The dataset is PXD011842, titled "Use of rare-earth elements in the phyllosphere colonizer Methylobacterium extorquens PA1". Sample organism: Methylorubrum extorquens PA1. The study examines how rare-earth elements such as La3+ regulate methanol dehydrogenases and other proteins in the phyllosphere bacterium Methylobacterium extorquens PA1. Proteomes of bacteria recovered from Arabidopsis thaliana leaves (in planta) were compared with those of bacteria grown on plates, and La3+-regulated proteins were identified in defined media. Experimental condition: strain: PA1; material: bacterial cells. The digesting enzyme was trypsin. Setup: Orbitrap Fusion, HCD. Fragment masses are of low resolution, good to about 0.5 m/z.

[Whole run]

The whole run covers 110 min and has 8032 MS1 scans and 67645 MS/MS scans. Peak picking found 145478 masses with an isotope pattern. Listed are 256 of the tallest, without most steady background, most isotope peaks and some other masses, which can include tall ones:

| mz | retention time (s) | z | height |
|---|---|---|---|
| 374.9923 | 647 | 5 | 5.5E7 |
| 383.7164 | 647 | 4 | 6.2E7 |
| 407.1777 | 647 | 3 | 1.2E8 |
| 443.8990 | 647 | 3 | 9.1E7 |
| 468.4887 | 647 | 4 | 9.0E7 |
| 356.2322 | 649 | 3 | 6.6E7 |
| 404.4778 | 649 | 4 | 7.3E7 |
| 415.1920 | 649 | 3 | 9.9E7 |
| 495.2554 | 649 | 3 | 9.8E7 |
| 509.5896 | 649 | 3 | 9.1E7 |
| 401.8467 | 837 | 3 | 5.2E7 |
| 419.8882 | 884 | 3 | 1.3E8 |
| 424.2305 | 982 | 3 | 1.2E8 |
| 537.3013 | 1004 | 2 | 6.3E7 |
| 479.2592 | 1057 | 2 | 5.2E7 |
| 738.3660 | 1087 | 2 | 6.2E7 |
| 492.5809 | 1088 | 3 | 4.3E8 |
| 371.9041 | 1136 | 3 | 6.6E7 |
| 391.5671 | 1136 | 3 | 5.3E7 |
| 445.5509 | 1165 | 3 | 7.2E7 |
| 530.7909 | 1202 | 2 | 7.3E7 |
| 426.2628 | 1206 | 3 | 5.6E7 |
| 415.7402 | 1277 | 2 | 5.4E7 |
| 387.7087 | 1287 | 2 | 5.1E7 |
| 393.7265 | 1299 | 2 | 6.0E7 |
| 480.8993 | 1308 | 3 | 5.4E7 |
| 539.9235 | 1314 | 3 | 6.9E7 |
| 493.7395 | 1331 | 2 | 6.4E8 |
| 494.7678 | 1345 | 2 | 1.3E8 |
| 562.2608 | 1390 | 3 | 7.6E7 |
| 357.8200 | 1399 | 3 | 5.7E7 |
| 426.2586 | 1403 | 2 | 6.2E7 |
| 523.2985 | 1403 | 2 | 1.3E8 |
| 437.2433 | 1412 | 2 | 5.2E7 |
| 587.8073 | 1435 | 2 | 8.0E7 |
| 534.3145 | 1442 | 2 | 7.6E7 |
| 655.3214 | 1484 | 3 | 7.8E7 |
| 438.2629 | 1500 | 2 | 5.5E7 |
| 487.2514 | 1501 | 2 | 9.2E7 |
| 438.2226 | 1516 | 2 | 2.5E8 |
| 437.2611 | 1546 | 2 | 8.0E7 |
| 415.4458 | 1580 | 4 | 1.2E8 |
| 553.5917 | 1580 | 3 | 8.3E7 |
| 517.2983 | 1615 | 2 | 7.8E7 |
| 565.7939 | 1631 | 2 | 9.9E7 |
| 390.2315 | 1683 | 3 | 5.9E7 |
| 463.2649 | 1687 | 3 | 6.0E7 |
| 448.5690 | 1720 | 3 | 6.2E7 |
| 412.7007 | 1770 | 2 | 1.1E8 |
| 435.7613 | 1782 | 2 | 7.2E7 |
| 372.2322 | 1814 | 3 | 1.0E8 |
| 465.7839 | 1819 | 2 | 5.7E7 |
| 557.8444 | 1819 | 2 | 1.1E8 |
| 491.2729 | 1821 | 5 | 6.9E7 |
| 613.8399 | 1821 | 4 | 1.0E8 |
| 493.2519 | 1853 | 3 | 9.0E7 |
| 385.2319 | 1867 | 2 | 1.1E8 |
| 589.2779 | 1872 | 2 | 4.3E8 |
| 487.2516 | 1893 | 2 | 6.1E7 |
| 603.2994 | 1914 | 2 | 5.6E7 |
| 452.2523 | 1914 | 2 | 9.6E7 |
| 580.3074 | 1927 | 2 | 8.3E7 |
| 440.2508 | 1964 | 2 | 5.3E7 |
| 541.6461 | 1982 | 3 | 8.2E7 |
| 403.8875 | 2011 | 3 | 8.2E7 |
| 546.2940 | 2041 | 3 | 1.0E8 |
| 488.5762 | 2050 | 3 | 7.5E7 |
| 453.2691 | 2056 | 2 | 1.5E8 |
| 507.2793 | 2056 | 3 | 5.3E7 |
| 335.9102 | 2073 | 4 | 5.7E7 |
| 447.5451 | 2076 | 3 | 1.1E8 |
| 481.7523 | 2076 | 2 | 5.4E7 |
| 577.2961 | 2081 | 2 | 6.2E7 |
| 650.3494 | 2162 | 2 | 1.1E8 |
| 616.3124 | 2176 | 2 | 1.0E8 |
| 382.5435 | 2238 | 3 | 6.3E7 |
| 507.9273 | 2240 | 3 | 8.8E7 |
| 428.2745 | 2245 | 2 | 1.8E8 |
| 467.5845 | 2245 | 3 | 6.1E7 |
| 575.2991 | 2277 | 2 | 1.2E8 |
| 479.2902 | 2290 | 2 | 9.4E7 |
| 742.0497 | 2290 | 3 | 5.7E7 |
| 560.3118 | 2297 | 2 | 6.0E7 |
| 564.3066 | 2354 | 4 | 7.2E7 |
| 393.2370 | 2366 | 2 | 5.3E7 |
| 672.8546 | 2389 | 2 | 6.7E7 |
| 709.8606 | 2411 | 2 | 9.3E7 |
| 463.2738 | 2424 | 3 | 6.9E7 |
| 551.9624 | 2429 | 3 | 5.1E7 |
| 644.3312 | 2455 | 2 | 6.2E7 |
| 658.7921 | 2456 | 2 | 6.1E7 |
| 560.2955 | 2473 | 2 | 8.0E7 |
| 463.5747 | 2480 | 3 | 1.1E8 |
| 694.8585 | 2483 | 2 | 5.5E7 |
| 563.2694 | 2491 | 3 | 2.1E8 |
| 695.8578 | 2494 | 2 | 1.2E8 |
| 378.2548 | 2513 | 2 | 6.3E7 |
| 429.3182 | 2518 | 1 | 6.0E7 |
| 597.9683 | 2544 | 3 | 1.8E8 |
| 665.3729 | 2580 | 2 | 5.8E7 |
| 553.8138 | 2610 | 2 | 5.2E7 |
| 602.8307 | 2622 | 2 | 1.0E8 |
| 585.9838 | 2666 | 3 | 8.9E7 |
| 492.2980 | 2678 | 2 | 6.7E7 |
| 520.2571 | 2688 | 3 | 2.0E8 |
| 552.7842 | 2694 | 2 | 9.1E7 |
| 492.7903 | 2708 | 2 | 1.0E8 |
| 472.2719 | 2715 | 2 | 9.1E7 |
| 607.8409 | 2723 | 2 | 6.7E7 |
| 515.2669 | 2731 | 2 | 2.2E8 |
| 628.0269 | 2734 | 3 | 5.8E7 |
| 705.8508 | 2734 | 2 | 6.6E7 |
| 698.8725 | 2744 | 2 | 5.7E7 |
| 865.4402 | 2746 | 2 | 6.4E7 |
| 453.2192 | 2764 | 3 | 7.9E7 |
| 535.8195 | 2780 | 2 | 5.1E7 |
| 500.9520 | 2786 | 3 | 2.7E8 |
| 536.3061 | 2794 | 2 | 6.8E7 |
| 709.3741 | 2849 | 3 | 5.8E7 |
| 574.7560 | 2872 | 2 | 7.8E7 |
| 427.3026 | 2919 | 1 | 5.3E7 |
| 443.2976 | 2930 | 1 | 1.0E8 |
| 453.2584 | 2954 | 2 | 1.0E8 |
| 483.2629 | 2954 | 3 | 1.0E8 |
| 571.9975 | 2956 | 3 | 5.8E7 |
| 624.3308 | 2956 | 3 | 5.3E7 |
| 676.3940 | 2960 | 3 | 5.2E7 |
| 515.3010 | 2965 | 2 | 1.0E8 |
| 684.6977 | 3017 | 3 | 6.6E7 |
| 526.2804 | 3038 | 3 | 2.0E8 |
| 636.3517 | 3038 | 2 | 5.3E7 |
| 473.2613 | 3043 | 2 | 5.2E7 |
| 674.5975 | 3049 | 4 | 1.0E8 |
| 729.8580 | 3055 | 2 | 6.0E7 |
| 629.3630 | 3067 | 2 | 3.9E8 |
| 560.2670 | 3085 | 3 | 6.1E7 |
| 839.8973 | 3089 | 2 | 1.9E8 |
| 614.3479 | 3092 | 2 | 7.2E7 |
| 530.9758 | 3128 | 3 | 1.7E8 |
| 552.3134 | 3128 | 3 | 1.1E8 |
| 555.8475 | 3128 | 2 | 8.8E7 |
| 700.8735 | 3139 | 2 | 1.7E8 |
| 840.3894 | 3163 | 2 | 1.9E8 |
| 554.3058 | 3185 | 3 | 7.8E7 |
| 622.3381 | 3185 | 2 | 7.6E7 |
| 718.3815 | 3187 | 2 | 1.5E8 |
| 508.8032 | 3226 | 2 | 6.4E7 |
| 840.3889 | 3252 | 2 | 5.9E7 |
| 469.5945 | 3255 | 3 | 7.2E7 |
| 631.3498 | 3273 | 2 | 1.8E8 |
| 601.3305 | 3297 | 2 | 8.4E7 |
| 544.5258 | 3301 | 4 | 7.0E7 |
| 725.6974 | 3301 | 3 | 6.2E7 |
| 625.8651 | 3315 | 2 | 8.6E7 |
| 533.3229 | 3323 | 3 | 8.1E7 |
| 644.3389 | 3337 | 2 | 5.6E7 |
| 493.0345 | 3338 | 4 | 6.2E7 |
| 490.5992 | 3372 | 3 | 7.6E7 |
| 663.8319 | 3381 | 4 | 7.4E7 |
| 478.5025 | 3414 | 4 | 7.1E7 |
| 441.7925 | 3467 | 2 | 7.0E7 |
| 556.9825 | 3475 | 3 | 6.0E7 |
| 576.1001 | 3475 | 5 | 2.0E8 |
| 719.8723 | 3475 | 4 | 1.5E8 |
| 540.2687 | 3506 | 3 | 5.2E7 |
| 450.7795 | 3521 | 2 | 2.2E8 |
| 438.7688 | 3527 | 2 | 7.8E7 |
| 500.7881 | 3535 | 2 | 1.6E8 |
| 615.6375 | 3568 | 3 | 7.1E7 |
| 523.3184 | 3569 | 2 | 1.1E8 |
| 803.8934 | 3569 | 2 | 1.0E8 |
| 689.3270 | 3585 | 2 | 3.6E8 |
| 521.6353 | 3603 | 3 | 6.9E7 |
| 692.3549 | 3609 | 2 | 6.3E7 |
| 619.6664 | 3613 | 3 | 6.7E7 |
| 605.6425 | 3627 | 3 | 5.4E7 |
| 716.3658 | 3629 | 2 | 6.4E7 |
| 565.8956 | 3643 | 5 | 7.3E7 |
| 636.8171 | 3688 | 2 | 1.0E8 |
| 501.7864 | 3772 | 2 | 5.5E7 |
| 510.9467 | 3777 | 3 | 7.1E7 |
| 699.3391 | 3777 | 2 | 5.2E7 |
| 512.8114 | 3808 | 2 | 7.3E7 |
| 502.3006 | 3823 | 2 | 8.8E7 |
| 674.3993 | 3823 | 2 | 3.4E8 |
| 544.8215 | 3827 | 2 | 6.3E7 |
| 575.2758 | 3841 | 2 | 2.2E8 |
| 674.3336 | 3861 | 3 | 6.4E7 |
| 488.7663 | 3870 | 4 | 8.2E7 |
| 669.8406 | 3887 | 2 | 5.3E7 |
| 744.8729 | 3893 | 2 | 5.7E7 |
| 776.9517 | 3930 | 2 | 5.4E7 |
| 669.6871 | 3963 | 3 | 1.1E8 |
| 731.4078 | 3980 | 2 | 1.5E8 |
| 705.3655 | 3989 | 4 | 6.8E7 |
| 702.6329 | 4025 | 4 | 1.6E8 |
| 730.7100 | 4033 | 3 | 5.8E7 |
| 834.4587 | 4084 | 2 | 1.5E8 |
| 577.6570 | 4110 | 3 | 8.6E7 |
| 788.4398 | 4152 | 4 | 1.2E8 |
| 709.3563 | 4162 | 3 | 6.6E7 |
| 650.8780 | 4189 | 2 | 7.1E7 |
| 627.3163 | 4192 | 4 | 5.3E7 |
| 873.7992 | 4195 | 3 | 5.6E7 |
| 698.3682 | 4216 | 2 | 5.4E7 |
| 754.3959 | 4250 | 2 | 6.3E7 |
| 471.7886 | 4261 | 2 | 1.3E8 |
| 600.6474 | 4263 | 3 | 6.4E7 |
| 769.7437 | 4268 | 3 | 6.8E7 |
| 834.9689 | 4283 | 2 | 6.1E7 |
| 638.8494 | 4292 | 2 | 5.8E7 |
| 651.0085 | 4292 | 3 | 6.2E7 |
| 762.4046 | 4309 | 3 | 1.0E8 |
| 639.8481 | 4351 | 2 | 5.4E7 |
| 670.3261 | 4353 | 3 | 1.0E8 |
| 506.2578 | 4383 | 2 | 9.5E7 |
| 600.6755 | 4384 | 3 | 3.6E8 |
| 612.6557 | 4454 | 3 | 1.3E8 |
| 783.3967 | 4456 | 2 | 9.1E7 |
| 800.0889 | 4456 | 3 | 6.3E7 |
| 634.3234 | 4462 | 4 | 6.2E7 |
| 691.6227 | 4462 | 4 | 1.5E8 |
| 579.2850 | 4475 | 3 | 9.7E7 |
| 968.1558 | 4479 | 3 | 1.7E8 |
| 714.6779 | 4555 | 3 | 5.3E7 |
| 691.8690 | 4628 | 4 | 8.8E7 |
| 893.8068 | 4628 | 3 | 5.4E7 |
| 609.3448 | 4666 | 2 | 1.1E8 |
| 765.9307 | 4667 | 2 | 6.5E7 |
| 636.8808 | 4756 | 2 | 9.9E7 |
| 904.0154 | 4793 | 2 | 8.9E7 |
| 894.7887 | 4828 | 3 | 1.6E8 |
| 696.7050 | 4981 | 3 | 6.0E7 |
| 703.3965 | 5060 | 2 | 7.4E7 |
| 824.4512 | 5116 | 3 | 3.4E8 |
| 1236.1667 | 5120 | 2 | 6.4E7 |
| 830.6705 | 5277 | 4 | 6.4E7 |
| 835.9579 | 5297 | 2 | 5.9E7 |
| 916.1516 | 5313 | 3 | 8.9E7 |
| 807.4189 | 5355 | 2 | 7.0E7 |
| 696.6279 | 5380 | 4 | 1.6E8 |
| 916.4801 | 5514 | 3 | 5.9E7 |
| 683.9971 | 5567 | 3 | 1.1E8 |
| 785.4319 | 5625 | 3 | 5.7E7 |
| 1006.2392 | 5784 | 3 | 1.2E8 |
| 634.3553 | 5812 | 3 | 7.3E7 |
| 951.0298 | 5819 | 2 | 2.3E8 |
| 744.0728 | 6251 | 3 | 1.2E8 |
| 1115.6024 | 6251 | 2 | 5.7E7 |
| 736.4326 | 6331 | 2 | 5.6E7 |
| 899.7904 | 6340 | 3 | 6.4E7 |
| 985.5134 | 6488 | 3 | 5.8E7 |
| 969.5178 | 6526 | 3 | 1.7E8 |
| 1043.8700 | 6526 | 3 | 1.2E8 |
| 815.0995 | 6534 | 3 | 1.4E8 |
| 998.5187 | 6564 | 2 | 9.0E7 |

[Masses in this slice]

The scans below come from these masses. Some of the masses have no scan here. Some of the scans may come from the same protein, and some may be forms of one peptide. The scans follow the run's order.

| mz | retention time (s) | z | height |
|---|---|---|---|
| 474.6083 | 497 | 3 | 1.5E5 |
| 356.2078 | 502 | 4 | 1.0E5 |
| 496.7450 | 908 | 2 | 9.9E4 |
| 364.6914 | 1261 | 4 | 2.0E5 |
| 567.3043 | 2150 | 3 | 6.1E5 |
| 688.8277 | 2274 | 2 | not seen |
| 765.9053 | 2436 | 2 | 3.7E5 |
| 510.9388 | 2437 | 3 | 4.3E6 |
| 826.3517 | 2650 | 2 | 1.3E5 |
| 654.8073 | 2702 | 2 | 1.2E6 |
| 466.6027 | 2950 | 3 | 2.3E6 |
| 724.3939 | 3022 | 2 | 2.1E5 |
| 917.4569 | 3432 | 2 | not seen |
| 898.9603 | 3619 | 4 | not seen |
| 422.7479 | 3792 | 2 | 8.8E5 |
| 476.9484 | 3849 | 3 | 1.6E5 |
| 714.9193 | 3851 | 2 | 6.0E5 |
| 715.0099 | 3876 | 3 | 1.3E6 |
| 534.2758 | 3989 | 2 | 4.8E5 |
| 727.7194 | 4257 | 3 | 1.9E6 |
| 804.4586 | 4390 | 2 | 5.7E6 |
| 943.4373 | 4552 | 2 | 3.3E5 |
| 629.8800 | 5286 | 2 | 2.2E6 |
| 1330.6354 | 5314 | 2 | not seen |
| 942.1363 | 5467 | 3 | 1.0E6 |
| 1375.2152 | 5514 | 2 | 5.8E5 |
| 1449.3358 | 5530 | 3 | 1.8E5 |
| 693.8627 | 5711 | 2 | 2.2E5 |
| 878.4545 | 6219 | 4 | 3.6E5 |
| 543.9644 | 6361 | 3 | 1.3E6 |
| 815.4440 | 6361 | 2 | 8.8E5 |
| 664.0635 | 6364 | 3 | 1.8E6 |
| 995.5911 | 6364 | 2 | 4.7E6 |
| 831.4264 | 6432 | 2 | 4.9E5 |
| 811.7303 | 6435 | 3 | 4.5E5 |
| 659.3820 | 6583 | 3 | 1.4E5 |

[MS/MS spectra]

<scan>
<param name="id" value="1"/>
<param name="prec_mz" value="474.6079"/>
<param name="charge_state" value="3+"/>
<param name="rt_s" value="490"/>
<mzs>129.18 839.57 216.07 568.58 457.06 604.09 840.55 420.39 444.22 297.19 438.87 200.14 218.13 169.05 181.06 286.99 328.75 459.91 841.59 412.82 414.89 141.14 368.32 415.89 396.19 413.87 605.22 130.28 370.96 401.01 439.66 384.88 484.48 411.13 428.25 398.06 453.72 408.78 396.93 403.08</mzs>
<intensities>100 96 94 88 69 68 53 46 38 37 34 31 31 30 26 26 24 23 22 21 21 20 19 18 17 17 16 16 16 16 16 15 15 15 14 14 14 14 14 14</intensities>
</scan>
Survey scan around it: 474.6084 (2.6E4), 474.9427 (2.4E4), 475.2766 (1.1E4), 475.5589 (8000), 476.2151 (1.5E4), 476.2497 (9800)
Plausible peptides:
- SQAPAKPAVKPEAK (90%)
Protein: Methylenetetrahydrofolate reductase (Mchl_1881, B7KV73, Methylorubrum extorquens)
Peak annotations:
129.18,y1-H2O
839.57,y8
216.07,b2
568.58,y11++
604.09,y12++
840.55,y8 isotope
420.39,y8++
444.22,y4
200.14,y2-H2O
218.13,y2
286.99,b3 or y5++
484.48,y9++
403.08,y12+++

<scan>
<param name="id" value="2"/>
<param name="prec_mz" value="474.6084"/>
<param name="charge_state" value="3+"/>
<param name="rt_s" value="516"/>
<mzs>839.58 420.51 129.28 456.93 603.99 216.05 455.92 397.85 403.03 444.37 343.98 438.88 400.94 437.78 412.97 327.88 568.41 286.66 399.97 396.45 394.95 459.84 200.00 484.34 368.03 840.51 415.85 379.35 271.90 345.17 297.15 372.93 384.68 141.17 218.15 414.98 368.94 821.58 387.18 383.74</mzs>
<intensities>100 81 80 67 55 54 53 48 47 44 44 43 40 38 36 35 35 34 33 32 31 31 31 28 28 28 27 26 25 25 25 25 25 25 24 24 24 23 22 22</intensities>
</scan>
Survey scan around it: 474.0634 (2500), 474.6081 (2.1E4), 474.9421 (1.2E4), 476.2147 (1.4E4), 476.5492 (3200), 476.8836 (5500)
The same precursor as scan 1 and at about the same time. Shared peaks include scan 1's y2, y4, y8, y8++, y9++, y11++, y12++ and y12+++.
Plausible peptides:
- SQAPAKPAVKPEAK (99%)
Protein: Methylenetetrahydrofolate reductase (Mchl_1881, B7KV73, Methylorubrum extorquens)
Peak annotations:
839.58,y8
420.51,y8++
603.99,y12++
216.05,b2
403.03,y12+++
444.37,y4
568.41,y11++
484.34,y9++
840.51,y8 isotope
379.35,y11+++
218.15,y2

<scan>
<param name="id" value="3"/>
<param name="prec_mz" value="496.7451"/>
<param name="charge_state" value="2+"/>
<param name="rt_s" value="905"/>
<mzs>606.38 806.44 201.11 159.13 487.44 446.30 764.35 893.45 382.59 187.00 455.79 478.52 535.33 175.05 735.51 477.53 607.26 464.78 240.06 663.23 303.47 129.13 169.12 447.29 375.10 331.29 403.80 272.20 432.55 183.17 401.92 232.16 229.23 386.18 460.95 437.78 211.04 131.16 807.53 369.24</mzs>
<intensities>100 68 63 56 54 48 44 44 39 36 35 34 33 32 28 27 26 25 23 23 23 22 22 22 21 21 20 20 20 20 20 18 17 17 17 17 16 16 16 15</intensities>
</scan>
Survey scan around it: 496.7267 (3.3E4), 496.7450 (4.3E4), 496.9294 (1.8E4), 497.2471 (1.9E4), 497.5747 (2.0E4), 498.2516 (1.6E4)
Plausible peptides:
- VSAEAC[+57.0215]TVR (99%)
Protein: Cellulose synthase catalytic subunit [UDP-forming] (bcsA, A0AAX3WLA0, Methylorubrum extorquens)
Peak annotations:
606.38,y5
806.44,y7
159.13,a2
487.44,parent-H2O++
893.45,y8
187.00,b2
535.33,y4
175.05,y1
735.51,y6
607.26,y5 isotope
240.06,b3-H2O
169.12,b2-H2O
375.10,y3
403.80,y7++
807.53,y7 isotope
369.24,b4-H2O

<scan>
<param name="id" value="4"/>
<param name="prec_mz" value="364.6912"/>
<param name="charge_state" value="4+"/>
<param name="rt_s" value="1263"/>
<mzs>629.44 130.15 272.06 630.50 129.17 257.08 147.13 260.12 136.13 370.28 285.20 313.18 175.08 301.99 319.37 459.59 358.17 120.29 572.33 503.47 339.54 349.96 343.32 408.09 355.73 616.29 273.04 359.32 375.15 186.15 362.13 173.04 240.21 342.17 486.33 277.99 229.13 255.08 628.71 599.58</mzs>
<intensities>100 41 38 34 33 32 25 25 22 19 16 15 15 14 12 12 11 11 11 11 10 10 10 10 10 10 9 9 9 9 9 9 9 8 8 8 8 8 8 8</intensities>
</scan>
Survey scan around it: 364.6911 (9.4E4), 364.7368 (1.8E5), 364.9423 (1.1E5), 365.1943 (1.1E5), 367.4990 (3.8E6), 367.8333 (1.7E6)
Plausible peptides:
- QGAINAAFGAGEPPR (70%)
- another sequence or form (30%)
Protein: Uncharacterized protein (TK0001_2855, A0A2N9AQ14, Methylorubrum extorquens), if the peptide is right
Peak annotations:
272.06,y2
129.17,b3++
257.08,b3
370.28,b4
175.08,y1
186.15,b2
342.17,y7++ or a4
229.13,a3
255.08,y2-NH3

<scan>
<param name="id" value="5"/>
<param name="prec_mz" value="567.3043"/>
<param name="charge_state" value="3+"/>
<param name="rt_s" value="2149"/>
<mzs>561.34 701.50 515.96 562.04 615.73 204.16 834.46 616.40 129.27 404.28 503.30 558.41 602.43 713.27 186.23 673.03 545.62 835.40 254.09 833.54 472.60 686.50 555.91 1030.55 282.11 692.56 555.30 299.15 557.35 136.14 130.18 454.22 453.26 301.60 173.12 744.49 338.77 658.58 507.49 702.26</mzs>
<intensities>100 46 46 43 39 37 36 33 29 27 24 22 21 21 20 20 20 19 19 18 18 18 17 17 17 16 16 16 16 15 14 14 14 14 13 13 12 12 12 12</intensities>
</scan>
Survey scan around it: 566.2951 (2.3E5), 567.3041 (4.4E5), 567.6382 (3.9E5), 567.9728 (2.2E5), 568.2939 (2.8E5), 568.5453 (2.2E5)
Plausible peptides:
- QGIGNVTGNDKLVAEGK (99%)
Protein: CsbD family protein (KEC54_01740, A0AAX3WIZ9, Methylorubrum extorquens)
Peak annotations:
561.34,parent-H2O+++
701.50,y14++
515.96,y10++
615.73,y12++
204.16,y2
616.40,y6
404.28,y4
503.30,y5
186.23,b2 or y2-H2O
673.03,y13++
1030.55,y10
282.11,b3-NH3
692.56,y14-H2O++
299.15,b3
557.35,y11-H2O++
453.26,b5-NH3
744.49,y7

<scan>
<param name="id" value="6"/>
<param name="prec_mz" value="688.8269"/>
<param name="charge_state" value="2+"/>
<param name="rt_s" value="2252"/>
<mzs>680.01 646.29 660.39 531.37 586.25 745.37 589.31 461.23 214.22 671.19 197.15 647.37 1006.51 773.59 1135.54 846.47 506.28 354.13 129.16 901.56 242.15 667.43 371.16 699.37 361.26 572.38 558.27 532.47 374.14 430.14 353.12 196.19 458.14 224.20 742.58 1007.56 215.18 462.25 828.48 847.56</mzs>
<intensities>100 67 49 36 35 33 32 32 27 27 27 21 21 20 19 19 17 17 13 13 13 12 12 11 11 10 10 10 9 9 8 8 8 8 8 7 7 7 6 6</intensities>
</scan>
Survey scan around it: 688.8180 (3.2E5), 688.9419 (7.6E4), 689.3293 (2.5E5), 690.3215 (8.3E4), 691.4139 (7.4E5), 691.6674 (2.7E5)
Plausible peptides:
- QIEC[+57.0215]TVN[+0.9840]GIGER (98%)
Protein: 2-isopropylmalate synthase (leuA, A0A2N9AQT8, Methylorubrum extorquens)
Peak annotations:
680.01,parent-H2O++
646.29,y6
531.37,y5
745.37,y7
214.22,a2
647.37,y6 isotope
1006.51,y9
1135.54,y10
846.47,y8
354.13,b3-NH3
242.15,b2
371.16,b3
361.26,y3
532.47,y5 isotope
353.12,b3-H2O
224.20,b2-H2O
1007.56,y9 isotope
847.56,y8 isotope

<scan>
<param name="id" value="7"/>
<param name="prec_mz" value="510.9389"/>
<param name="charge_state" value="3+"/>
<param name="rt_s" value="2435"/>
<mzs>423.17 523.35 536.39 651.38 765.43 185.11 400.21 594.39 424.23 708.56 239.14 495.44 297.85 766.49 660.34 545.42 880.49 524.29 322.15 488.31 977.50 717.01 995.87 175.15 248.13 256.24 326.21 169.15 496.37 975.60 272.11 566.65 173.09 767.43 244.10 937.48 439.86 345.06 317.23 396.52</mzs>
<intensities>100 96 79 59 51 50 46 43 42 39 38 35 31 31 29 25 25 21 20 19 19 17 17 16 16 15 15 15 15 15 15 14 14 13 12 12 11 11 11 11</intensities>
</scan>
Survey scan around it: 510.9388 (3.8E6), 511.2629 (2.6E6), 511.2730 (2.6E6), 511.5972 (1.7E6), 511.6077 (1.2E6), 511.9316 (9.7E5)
Plausible peptides:
- VRPAVAGDGGDITFR (99%)
Protein: NifU family protein (BK022_10480, A0A1S1P615, Methylorubrum extorquens)
Peak annotations:
423.17,y3
523.35,b5
536.39,y4
651.38,y5
765.43,y7
594.39,b6
708.56,y6
239.14,b2-NH3
297.85,b6++
545.42,y11-H2O++
880.49,y8 or b10
524.29,b5 isotope
322.15,y2
977.50,b11-H2O
175.15,y1
256.24,b2
326.21,b7++ or y5++
937.48,y9

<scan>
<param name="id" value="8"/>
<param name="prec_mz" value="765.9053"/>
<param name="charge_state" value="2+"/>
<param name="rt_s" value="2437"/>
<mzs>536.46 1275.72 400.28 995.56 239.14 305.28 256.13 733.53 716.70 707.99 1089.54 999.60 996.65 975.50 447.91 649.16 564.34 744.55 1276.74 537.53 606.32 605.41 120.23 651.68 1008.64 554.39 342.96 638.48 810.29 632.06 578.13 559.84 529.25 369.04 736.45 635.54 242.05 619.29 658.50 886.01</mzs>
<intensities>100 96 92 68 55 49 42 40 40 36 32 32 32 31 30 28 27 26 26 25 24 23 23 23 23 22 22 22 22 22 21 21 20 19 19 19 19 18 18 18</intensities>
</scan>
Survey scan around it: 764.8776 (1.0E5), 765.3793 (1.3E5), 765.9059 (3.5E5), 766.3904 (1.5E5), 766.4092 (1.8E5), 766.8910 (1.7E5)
Plausible peptides:
- VRPAVAGDGGDITFR (99%)
Protein: NifU family protein (BK022_10480, A0A1S1P615, Methylorubrum extorquens)
Peak annotations:
536.46,y4
1275.72,y13
995.56,b11
239.14,b2-NH3
305.28,y2-NH3
256.13,b2
716.70,y14++
996.65,b11 isotope
1276.74,y13 isotope
537.53,y4 isotope
605.41,b13++
120.23,imm(F)
651.68,b7 or y5
1008.64,y10
554.39,y11++
638.48,y13++

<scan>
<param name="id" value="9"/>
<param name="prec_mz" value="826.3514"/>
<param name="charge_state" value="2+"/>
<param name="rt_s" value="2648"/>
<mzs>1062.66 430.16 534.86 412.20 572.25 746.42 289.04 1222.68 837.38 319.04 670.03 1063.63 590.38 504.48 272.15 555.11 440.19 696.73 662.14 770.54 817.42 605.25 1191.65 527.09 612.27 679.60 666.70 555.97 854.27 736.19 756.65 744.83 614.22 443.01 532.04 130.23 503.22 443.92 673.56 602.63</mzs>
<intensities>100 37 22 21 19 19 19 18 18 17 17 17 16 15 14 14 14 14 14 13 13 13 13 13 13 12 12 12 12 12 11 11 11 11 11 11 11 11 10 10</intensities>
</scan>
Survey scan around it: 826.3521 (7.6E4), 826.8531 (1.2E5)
Plausible peptides:
- DGEQC[+57.0215]PGATMTLDEK (90%)
Protein: 2-isopropylmalate synthase (leuA, A0A2N9AQT8, Methylorubrum extorquens)
Peak annotations:
1062.66,y10
430.16,b4
412.20,b4-H2O
572.25,b5-H2O
1222.68,y11
837.38,y7
1063.63,y10 isotope
590.38,b5
504.48,y4
817.42,parent-H2O++
605.25,y5
532.04,y10++
130.23,y1-NH3

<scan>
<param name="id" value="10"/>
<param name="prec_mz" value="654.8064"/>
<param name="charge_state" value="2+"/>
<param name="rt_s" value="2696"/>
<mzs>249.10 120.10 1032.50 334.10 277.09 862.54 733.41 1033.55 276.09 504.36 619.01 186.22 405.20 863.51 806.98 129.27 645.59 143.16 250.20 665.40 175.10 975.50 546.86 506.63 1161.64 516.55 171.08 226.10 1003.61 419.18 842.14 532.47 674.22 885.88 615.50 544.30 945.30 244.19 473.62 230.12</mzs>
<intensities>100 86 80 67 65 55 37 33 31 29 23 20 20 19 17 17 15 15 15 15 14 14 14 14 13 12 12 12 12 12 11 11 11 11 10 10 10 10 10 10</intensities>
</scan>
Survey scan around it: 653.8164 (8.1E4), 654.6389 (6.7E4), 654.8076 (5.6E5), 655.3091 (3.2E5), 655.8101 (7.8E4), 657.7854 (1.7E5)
Plausible peptides:
- FEGLENDVETR (99%)
Protein: Methylenetetrahydrofolate reductase (Mchl_1881, B7KV73, Methylorubrum extorquens)
Peak annotations:
249.10,a2
1032.50,y9
334.10,b3
277.09,b2
862.54,y7
733.41,y6
276.09,y2
504.36,y4
405.20,y3
863.51,y7 isotope
175.10,y1
975.50,y8
1161.64,y10
419.18,a4

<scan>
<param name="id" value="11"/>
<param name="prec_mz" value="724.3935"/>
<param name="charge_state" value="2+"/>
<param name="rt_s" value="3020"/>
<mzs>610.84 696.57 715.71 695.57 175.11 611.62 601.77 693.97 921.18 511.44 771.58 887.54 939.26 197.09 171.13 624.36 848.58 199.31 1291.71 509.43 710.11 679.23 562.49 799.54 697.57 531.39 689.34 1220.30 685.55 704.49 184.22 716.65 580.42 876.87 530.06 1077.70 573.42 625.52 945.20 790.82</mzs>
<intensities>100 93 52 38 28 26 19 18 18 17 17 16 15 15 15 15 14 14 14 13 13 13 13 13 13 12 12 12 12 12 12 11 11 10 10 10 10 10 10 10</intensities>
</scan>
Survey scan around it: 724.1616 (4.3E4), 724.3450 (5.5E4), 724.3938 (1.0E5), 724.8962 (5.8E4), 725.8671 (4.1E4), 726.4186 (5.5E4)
Plausible peptides:
- RTGASVPYWLAAR (75%)
- another sequence or form (25%)
Protein: Methylenetetrahydrofolate reductase (Mchl_1881, B7KV73, Methylorubrum extorquens), if the peptide is right
Peak annotations:
715.71,parent-H2O++
175.11,y1
1291.71,y12

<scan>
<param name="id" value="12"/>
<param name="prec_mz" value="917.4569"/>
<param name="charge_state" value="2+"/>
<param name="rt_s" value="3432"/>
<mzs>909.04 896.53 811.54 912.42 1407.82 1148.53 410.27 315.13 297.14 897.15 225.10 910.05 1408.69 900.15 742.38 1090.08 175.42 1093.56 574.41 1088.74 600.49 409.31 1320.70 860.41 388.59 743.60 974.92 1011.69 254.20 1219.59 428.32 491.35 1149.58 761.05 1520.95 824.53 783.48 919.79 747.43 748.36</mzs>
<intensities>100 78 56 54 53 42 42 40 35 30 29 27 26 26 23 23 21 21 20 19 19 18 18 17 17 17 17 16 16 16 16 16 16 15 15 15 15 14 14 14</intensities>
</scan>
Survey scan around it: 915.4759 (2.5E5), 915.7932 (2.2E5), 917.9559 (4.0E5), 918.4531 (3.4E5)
Plausible peptides:
- HSETYEIMTPASVGLAK (90%)
Protein: 2-isopropylmalate synthase (leuA, A0A2N9AQT8, Methylorubrum extorquens)
Peak annotations:
225.10,b2
742.38,y8
574.41,y6
860.41,b7
747.43,b6

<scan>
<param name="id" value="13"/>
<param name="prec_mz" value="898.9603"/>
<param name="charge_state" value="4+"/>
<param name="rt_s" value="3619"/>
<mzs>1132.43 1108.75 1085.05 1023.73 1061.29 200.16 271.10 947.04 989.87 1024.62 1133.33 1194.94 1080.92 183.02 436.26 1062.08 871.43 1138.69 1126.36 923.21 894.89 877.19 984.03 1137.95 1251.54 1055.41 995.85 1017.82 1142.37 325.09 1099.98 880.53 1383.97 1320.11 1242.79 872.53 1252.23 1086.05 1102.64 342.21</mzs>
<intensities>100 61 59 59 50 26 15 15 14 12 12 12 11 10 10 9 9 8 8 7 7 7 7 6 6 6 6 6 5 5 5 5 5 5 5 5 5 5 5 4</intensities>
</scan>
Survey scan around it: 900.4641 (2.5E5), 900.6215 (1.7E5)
Plausible peptides:
- AQAAALTEAGAHILDIGGESTRPGHTPVPAAEEQAR (90%)
Protein: Dihydropteroate synthase (BK022_03730, A0A1S1P916, Methylorubrum extorquens)
Peak annotations:
1085.05,y32+++
1061.29,y31+++
200.16,b2
271.10,b3
989.87,b21++ or y29+++
1194.94,y23++
1080.92,y21++
183.02,b2-NH3
436.26,y8++
871.43,y8
1126.36,y34-H2O+++ or y34-NH3+++
1137.95,y22++
1251.54,y24++
995.85,y19++
325.09,b4-NH3
1383.97,y27++
1320.11,y25++
872.53,y8 isotope
342.21,b4

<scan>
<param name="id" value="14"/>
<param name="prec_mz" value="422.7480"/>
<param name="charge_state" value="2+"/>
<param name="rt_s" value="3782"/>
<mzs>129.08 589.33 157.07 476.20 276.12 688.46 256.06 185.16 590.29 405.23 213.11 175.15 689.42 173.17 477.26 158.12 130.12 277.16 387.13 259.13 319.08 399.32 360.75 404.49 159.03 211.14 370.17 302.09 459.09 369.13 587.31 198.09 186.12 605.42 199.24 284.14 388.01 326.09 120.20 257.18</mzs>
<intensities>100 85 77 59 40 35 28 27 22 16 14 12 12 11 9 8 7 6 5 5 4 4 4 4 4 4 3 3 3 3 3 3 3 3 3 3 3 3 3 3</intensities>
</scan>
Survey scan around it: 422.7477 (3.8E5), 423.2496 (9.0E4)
Plausible peptides: unidentified

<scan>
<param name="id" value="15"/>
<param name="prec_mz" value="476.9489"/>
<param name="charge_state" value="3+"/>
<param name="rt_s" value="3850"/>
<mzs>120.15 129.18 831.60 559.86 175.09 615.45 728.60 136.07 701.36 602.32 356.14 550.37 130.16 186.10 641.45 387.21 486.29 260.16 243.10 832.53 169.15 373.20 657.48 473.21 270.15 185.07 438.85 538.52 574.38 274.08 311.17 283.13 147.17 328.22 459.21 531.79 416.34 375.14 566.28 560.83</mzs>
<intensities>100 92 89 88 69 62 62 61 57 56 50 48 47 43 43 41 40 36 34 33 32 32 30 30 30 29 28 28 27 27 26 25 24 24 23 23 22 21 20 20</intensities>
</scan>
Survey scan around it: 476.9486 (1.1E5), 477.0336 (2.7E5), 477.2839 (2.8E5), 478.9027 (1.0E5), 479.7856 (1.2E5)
Plausible peptides:
- KTQDEVIEIILK (99%)
Protein: 2-isopropylmalate synthase (leuA, A0A2N9AQT8, Methylorubrum extorquens)
Peak annotations:
129.18,y1-H2O
615.45,y5
728.60,y6
701.36,b6
602.32,b5
486.29,y4
260.16,y2
373.20,y3
473.21,b4
574.38,a5
147.17,y1

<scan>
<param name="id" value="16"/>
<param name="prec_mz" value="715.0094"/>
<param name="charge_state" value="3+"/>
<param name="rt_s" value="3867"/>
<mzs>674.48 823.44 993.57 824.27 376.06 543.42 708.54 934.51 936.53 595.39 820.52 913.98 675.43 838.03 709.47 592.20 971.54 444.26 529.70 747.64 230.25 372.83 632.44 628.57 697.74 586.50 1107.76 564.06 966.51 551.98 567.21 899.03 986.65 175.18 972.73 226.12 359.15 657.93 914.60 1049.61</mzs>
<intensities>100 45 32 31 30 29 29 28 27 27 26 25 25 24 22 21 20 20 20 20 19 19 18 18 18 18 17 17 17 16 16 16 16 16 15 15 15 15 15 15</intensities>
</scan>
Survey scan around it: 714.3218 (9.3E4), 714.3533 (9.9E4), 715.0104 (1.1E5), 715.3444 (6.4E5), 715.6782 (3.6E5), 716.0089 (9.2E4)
Plausible peptides:
- TRADVMPYDTGIDSTMLTR (99%)
Protein: 2-isopropylmalate synthase (leuA, A0A2N9AQT8, Methylorubrum extorquens)
Peak annotations:
674.48,b6
823.44,y7
993.57,y9
543.42,b5
708.54,y6
934.51,b8 or b17++
936.53,y8
595.39,b11-H2O++
675.43,b6 isotope
444.26,b4
230.25,a2
899.03,y16-H2O++
175.18,y1
1049.61,b9

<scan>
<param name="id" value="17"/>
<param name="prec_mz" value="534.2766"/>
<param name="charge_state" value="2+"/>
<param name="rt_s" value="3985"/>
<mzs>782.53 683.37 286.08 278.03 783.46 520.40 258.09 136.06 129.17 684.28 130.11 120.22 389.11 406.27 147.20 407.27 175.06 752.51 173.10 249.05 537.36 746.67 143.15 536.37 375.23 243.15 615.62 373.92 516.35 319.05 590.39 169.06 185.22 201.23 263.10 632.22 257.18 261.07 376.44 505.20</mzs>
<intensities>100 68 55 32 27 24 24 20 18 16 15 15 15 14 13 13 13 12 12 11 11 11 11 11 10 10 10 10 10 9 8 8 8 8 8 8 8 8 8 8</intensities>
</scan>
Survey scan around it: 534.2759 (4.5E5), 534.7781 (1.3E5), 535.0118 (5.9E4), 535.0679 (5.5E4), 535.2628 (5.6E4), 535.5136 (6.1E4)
Plausible peptides:
- DGIVYLEMK (99%)
Protein: NifU family protein (BK022_10480, A0A1S1P615, Methylorubrum extorquens)
Peak annotations:
782.53,y6
683.37,y5
286.08,b3
278.03,y2
783.46,y6 isotope
520.40,y4
136.06,imm(Y)
129.17,y1-H2O
684.28,y5 isotope
147.20,y1
407.27,y3
173.10,b2

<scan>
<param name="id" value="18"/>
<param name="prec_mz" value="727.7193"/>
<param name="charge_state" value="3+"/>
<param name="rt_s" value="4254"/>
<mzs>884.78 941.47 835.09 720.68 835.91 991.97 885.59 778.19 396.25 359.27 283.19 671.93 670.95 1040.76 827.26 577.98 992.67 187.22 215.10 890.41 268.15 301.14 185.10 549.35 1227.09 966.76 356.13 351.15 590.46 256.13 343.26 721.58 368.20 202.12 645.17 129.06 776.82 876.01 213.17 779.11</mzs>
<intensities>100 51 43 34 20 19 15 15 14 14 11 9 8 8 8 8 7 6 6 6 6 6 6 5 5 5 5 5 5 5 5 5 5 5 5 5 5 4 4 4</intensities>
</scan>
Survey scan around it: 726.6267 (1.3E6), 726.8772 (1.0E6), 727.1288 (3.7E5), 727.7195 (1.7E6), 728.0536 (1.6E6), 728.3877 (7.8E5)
Plausible peptides:
- AGATLVNDVWGLQREPDIAR (99%)
Protein: Dihydropteroate synthase (BK022_03730, A0A1S1P916, Methylorubrum extorquens)
Peak annotations:
884.78,y15++
941.47,y16++
835.09,y14++
720.68,y12++
991.97,y17++
778.19,y13++
396.25,b5-H2O
359.27,y3
283.19,b4-H2O
670.95,y11++
577.98,y10++
301.14,b4
549.35,y9++
129.06,b2

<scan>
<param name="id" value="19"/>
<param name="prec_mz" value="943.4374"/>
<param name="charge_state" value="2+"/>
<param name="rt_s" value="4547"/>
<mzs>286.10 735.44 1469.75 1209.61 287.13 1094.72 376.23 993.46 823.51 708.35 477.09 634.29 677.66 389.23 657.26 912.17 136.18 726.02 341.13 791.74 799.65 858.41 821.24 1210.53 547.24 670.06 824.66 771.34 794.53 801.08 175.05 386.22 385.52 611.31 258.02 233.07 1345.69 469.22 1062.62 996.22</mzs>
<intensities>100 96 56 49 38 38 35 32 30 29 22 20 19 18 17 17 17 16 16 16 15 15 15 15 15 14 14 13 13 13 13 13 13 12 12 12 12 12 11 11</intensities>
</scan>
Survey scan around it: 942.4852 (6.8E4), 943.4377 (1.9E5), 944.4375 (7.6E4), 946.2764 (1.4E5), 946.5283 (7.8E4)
Compared with scan 16, the neutral mass is about 257.15 Da lighter. Recurring here: that scan's y1, y6, y7 and y9. Shifted by that mass: scan 16's b5 to 286.10 (b3 here).
Plausible peptides:
- ADVMPYDTGIDSTMLTR (99%)
Protein: 2-isopropylmalate synthase (leuA, A0A2N9AQT8, Methylorubrum extorquens)
Peak annotations:
286.10,b3
735.44,y13++
1469.75,y13
1209.61,y11
1094.72,y10
993.46,y9
823.51,y7
708.35,y6
389.23,y3 or a4
136.18,imm(Y)
1210.53,y11 isotope
824.66,y7 isotope
801.08,y14++
175.05,y1
258.02,a3 or y2-H2O
469.22,y8++

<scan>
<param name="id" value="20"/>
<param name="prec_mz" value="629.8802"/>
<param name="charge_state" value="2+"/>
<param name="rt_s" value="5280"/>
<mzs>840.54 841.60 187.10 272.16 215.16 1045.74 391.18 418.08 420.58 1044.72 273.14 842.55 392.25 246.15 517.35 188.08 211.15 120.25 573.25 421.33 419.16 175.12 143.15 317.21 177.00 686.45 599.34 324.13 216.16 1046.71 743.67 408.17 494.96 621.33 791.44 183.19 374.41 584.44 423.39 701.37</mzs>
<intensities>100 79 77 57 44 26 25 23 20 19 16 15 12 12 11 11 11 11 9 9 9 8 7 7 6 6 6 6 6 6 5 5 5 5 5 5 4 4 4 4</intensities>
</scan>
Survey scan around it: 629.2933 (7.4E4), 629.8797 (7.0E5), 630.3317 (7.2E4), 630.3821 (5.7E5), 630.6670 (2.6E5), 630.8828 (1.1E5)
Plausible peptides:
- TLGFPLLVGVSR (99%)
Protein: Dihydropteroate synthase (BK022_03730, A0A1S1P916, Methylorubrum extorquens)
Peak annotations:
840.54,y8
187.10,a2
272.16,b3
215.16,b2
391.18,a4
418.08,y4
1044.72,y10
517.35,y5
120.25,imm(F)
175.12,y1

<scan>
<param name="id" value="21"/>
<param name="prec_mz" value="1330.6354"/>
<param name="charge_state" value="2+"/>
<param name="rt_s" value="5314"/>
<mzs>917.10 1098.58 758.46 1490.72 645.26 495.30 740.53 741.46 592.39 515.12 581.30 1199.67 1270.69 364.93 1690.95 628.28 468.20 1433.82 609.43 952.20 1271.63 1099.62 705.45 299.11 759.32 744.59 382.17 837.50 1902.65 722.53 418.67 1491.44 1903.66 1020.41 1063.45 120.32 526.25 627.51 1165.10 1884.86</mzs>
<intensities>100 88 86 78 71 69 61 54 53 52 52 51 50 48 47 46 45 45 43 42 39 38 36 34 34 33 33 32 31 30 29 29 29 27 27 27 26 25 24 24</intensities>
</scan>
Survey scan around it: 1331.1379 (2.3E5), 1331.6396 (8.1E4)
Plausible peptides:
- SGATTINLPDTVGYATPQEYGAMFR (90%)
Protein: 2-isopropylmalate synthase (leuA, A0A2N9AQT8, Methylorubrum extorquens)
Peak annotations:
1098.58,y9
758.46,b8
1490.72,y13
645.26,b7
740.53,b8-H2O
581.30,y5
1199.67,y10
1270.69,y11
1690.95,y15
628.28,b7-NH3
1433.82,y12
952.20,y17++
1271.63,y11 isotope
1099.62,y9 isotope
299.11,b4-H2O
759.32,b8 isotope
744.59,y6
837.50,b9-H2O
1902.65,y17
1903.66,y17 isotope
120.32,imm(F)
627.51,b7-H2O
1884.86,y17-H2O

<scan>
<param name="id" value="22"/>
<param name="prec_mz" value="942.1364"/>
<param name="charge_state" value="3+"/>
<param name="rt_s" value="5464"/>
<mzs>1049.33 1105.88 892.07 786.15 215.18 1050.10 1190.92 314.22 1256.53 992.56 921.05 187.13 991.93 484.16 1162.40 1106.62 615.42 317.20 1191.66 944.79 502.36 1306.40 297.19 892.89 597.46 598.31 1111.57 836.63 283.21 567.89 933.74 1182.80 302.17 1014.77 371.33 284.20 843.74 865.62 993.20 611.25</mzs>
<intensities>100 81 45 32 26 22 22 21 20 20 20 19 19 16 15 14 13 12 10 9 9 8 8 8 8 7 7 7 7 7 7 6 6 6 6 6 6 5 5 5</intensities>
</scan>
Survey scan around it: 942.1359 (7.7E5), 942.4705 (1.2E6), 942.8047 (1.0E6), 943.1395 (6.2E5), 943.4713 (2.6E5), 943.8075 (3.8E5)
Plausible peptides:
- TLVMGILNVTPDSFSDGGRFEGVDAAR (90%)
Protein: Dihydropteroate synthase (BK022_03730, A0A1S1P916, Methylorubrum extorquens)
Peak annotations:
1049.33,y20++
1105.88,y21++
892.07,y17++
786.15,y15++
215.18,b2
1190.92,y23++
314.22,b3
1256.53,y24++
187.13,a2
991.93,y19++
1162.40,y22++
615.42,b6
317.20,y3
502.36,b5
297.19,b3-NH3
597.46,b6-H2O
567.89,y11++
843.74,y16++
865.62,b17-H2O++

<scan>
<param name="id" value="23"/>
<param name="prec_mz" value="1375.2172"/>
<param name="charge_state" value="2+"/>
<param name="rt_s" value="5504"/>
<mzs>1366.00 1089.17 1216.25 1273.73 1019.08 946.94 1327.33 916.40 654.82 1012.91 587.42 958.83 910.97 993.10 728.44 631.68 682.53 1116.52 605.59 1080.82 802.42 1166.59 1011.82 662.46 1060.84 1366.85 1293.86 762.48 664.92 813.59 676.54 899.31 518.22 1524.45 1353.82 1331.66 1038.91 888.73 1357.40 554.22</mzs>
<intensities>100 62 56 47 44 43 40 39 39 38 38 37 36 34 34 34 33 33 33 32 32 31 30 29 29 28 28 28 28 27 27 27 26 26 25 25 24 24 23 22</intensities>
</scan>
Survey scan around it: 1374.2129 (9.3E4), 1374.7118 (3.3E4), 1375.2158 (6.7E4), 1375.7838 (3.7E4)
Plausible peptides: unidentified

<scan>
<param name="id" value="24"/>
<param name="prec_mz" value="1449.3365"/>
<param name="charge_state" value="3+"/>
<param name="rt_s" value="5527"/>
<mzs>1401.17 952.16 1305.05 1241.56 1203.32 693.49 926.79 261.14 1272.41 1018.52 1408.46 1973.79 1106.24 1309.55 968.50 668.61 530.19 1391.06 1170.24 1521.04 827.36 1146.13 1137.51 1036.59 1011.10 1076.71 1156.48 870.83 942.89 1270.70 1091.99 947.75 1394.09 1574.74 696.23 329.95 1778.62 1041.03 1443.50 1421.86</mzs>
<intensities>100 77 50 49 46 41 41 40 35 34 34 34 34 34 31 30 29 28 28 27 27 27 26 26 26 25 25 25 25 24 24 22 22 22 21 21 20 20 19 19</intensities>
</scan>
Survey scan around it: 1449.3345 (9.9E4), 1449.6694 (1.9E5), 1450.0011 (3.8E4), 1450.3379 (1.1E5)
Plausible peptides: not identified

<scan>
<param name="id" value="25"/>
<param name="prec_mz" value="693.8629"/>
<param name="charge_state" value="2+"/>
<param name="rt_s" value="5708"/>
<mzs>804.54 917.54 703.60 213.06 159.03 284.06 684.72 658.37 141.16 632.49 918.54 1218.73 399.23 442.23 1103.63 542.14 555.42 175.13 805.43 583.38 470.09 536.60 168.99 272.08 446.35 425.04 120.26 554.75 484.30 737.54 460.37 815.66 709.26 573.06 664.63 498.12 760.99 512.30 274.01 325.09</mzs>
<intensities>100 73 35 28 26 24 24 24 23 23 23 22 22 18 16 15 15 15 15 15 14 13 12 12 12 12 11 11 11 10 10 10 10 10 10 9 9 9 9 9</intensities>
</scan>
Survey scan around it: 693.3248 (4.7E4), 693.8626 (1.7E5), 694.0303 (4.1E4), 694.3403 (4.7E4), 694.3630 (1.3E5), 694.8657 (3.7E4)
Plausible peptides:
- APDWLTAWTGIR (99%)
Protein: Nicotinate phosphoribosyltransferase (pncB, A0A1S1P702, Methylorubrum extorquens)
Peak annotations:
804.54,y7
917.54,y8
703.60,y6
159.03,imm(W)
284.06,b3
658.37,y11++
141.16,a2
632.49,y5
918.54,y8 isotope
1218.73,y10
442.23,a4
1103.63,y9
555.42,a5
175.13,y1
805.43,y7 isotope
583.38,b5
470.09,b4
168.99,b2
446.35,y4
737.54,b7-H2O

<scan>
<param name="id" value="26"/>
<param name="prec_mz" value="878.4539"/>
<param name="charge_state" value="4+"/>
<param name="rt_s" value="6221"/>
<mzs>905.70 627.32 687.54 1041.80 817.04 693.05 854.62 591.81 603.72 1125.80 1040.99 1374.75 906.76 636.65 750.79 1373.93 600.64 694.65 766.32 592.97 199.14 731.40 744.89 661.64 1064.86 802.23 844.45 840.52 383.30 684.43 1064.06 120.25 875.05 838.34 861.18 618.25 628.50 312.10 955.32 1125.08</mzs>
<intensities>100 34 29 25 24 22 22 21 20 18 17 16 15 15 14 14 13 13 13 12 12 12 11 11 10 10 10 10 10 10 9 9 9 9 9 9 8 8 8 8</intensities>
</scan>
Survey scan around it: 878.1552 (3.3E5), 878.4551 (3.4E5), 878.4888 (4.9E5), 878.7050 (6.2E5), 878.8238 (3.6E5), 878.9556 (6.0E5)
Plausible peptides:
- DTASAERSPLATALFAVPGVSGVYFGHDFISVTK (60%)
- another sequence or form (40%)
Protein: NifU family protein (BK022_10480, A0A1S1P615, Methylorubrum extorquens), if the peptide is right
Peak annotations:
905.70,y17++
627.32,b13-H2O++
693.05,b14++
636.65,b13++
694.65,y6
766.32,b15++
199.14,b2-H2O
731.40,b7
802.23,b16++
1064.06,y20++
120.25,imm(F)
955.32,y18++

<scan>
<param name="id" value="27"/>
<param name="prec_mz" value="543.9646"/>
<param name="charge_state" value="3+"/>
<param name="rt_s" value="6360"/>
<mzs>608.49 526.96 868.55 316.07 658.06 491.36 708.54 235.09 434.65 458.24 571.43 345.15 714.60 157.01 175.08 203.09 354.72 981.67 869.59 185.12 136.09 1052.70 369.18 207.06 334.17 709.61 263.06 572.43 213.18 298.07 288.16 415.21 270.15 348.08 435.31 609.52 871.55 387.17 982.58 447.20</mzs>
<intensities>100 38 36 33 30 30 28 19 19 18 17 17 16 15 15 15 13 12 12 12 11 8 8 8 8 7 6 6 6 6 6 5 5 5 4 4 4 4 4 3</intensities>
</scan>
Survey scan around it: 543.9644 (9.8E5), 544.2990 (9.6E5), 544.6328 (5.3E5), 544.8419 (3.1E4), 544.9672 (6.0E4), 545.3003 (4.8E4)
Plausible peptides:
- SDLVYAIC[+57.0215]HLLGLR (99%)
Protein: Methylenetetrahydrofolate reductase (Mchl_1881, B7KV73, Methylorubrum extorquens)
Peak annotations:
608.49,y10++
526.96,y9++
868.55,y7
316.07,b3
658.06,y11++
491.36,y8++
708.54,y6
434.65,y7++
458.24,y4
571.43,y5
345.15,y3
714.60,y12++
157.01,y1-H2O
175.08,y1 or a2
203.09,b2
354.72,y6++
981.67,y8
869.59,y7 isotope
185.12,b2-H2O
136.09,imm(Y)
1052.70,y9
709.61,y6 isotope
572.43,y5 isotope
298.07,b3-H2O
415.21,b4
270.15,y2-H2O
387.17,a4
982.58,y8 isotope

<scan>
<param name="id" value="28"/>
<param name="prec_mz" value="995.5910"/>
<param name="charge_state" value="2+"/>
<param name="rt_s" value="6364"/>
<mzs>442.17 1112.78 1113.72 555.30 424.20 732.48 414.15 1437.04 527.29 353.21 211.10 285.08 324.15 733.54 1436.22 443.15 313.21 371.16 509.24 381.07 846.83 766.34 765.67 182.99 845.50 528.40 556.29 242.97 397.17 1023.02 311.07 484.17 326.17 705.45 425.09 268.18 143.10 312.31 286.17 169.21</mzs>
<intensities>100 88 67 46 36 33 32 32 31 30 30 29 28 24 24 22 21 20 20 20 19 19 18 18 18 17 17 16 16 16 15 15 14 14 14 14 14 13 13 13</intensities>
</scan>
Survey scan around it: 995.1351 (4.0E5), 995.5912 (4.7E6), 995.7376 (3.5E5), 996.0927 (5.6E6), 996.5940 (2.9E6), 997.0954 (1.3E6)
Plausible peptides:
- AAGIEIPIIPGILPVQNFK (90%)
Protein: a variant or close relative of Methylenetetrahydrofolate reductase (Mchl_1881, B7KV73, Methylorubrum extorquens)
Peak annotations:
442.17,b5
1112.78,y10
1113.72,y10 isotope
555.30,b6
424.20,b5-H2O
732.48,y6
1437.04,b15-H2O
527.29,a6
285.08,a4
443.15,b5 isotope
313.21,b4
765.67,b8
845.50,y7
556.29,b6 isotope
425.09,b5-H2O isotope
143.10,b2

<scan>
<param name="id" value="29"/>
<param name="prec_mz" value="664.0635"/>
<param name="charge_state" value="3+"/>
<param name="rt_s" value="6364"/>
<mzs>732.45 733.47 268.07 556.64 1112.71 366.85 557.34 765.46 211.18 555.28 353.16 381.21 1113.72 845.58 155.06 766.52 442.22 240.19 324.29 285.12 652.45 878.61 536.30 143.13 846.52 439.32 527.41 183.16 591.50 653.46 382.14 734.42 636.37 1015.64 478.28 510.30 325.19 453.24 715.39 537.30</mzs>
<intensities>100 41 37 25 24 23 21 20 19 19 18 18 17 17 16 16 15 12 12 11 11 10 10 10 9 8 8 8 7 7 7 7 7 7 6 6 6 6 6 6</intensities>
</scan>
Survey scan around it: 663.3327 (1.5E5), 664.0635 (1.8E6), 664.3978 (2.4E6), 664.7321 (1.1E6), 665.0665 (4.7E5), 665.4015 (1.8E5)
Same neutral mass as scan 28, in a different charge state and at about the same time. The peaks in common include scan 28's b2, b5, b6, b8, y6, y7 and y10.
Plausible peptides:
- AAGIEIPIIPGILPVQNFK (99%)
Protein: a variant or close relative of Methylenetetrahydrofolate reductase (Mchl_1881, B7KV73, Methylorubrum extorquens)
Peak annotations:
732.45,y6
733.47,y6 isotope
556.64,y10++
1112.71,y10
366.85,y6++
765.46,b8
555.28,b6
1113.72,y10 isotope
845.58,y7
442.22,b5
652.45,b7
878.61,b9
536.30,y4
143.13,b2
846.52,y7 isotope
527.41,a6
183.16,b3-NH3
1015.64,y9
715.39,y6-NH3

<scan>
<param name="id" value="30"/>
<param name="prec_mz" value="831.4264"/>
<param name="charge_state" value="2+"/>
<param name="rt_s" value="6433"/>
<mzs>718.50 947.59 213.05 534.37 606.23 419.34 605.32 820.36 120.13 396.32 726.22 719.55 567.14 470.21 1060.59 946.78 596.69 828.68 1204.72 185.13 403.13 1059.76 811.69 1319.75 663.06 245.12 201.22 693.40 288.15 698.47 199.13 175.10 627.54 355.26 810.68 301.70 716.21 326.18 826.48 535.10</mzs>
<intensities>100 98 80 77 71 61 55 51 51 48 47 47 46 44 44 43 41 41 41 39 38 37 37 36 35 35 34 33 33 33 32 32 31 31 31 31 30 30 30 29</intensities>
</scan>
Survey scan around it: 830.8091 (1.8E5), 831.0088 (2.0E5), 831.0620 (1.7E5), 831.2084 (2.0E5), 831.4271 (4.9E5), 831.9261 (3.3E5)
Plausible peptides:
- ETIDGSLDIIADMLR (99%)
Protein: a variant or close relative of Dihydropteroate synthase (BK022_03730, A0A1S1P916, Methylorubrum extorquens)
Peak annotations:
718.50,y6
534.37,y4
419.34,y3
605.32,y5
719.55,y6 isotope
946.78,y8
1059.76,y9
288.15,y2
698.47,b7-H2O
175.10,y1
326.18,b3-H2O

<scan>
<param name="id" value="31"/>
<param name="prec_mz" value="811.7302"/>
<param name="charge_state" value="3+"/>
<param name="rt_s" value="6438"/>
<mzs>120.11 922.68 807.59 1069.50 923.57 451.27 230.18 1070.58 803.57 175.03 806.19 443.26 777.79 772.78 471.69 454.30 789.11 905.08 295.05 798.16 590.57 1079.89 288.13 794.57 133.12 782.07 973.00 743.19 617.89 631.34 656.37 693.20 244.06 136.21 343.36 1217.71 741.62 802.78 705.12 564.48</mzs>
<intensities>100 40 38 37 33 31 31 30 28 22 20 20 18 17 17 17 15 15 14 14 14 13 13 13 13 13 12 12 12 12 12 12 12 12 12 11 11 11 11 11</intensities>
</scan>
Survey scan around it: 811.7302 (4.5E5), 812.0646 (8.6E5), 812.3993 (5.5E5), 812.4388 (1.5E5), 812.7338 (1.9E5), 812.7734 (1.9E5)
Plausible peptides:
- VDAGADQAITQFFFDNEIYLR (99%)
Protein: Methylenetetrahydrofolate reductase (Mchl_1881, B7KV73, Methylorubrum extorquens)
Peak annotations:
120.11,imm(F)
922.68,y7
807.59,y6
1069.50,y8
451.27,y3
175.03,y1
471.69,b10++
288.13,y2
693.20,y5
136.21,imm(Y)
343.36,b4
1217.71,b12
564.48,y4

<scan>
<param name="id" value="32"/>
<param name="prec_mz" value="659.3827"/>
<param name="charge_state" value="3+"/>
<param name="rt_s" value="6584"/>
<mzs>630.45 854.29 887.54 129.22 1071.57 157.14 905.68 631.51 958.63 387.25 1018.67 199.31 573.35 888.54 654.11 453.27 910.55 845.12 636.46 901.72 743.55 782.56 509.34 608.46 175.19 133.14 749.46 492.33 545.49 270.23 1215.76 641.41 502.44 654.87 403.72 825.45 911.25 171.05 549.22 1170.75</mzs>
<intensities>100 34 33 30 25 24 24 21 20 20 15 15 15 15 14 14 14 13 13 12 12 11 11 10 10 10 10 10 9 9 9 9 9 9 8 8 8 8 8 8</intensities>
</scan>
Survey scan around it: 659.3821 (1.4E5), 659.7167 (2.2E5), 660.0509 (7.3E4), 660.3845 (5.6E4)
Plausible peptides:
- [+43.0058]-LIGSLAAHVLAGSLGADIVR (80%)
- another sequence or form (20%)
Protein: Dihydropteroate synthase (BK022_03730, A0A1S1P916, Methylorubrum extorquens), if the peptide is right
Peak annotations:
630.45,y6
854.29,y18++
887.54,y9
129.22,a1
157.14,b1
905.68,b9
631.51,y6 isotope
958.63,y10
387.25,y3
1018.67,b10
573.35,y5
888.54,y9 isotope
453.27,b9++
910.55,y19++
845.12,y18-H2O++
901.72,b19++ or y19-H2O++
743.55,y7
509.34,b5-H2O
608.46,b13-H2O++
175.19,y1
545.49,b11++
270.23,b2
1215.76,b13-H2O
502.44,y4
403.72,b8++
825.45,y17++
1170.75,y12

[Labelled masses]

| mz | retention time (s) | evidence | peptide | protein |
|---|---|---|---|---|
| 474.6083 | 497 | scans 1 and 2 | SQAPAKPAVKPEAK | Methylenetetrahydrofolate reductase (B7KV73) |
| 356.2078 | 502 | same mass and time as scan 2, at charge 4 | SQAPAKPAVKPEAK | Methylenetetrahydrofolate reductase (B7KV73) |
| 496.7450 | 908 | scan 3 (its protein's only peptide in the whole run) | VSAEAC[+57.0215]TVR | bcsA (rests on one peptide) |
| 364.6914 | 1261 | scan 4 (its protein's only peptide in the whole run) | QGAINAAFGAGEPPR (uncertain) | Uncharacterized protein (A0A2N9AQ14), if the peptide is right (rests on one peptide) |
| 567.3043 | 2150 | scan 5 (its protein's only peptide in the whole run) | QGIGNVTGNDKLVAEGK | CsbD family protein (A0AAX3WIZ9) (rests on one peptide) |
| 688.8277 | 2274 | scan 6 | QIEC[+57.0215]TVN[+0.9840]GIGER | leuA |
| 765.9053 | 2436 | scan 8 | VRPAVAGDGGDITFR | NifU family protein (A0A1S1P615) |
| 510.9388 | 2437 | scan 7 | VRPAVAGDGGDITFR | NifU family protein (A0A1S1P615) |
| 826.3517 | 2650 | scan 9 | DGEQC[+57.0215]PGATMTLDEK | leuA |
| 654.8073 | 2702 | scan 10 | FEGLENDVETR | Methylenetetrahydrofolate reductase (B7KV73) |
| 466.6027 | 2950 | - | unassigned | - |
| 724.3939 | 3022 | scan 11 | RTGASVPYWLAAR (uncertain) | Methylenetetrahydrofolate reductase (B7KV73), if the peptide is right |
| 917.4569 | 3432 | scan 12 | HSETYEIMTPASVGLAK | leuA |
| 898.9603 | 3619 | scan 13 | AQAAALTEAGAHILDIGGESTRPGHTPVPAAEEQAR | Dihydropteroate synthase (A0A1S1P916) |
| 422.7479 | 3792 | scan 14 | unassigned | - |
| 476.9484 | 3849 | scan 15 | KTQDEVIEIILK | leuA |
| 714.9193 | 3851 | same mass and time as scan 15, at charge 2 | KTQDEVIEIILK | leuA |
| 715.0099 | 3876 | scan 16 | TRADVMPYDTGIDSTMLTR | leuA |
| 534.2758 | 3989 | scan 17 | DGIVYLEMK | NifU family protein (A0A1S1P615) |
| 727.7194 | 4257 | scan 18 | AGATLVNDVWGLQREPDIAR | Dihydropteroate synthase (A0A1S1P916) |
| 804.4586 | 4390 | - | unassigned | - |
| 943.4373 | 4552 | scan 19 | ADVMPYDTGIDSTMLTR | leuA |
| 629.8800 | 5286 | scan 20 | TLGFPLLVGVSR | Dihydropteroate synthase (A0A1S1P916) |
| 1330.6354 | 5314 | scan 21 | SGATTINLPDTVGYATPQEYGAMFR | leuA |
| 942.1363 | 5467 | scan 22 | TLVMGILNVTPDSFSDGGRFEGVDAAR | Dihydropteroate synthase (A0A1S1P916) |
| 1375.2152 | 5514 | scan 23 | unassigned | - |
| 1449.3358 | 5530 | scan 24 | unassigned | - |
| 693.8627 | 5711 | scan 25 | APDWLTAWTGIR | pncB |
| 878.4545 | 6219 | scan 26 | DTASAERSPLATALFAVPGVSGVYFGHDFISVTK (uncertain) | NifU family protein (A0A1S1P615), if the peptide is right |
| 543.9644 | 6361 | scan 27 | SDLVYAIC[+57.0215]HLLGLR | Methylenetetrahydrofolate reductase (B7KV73) |
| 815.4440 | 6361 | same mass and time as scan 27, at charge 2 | SDLVYAIC[+57.0215]HLLGLR | Methylenetetrahydrofolate reductase (B7KV73) |
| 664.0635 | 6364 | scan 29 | AAGIEIPIIPGILPVQNFK | a variant or close relative of Methylenetetrahydrofolate reductase (B7KV73) |
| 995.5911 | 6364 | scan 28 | AAGIEIPIIPGILPVQNFK | a variant or close relative of Methylenetetrahydrofolate reductase (B7KV73) |
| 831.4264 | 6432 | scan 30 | ETIDGSLDIIADMLR | a variant or close relative of Dihydropteroate synthase (A0A1S1P916) |
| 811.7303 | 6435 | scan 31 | VDAGADQAITQFFFDNEIYLR | Methylenetetrahydrofolate reductase (B7KV73) |
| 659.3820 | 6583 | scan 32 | [+43.0058]-LIGSLAAHVLAGSLGADIVR (uncertain) | Dihydropteroate synthase (A0A1S1P916), if the peptide is right |

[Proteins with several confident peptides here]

- Scans 1, 2, 10, 27, 28, 29 and 31: 5 peptides of Methylenetetrahydrofolate reductase (Mchl_1881, B7KV73, Methylorubrum extorquens) or of its close relatives. Scan 11 may belong here too.
- Scans 6, 9, 12, 15, 16, 19 and 21: 7 peptides of 2-isopropylmalate synthase (leuA, A0A2N9AQT8, Methylorubrum extorquens). These scans cover residues 21-35, 120-131, 168-192, 231-242, 257-275 and 314-330 of its 520 residues.
- Scans 7, 8 and 17: 2 peptides of NifU family protein (BK022_10480, A0A1S1P615, Methylorubrum extorquens). These scans cover residues 128-142 and 146-154 of its 188 residues. Scan 26 may belong here too.
- Scans 13, 18, 20, 22 and 30: 5 peptides of Dihydropteroate synthase (BK022_03730, A0A1S1P916, Methylorubrum extorquens) or of its close relatives. Scan 32 may belong here too.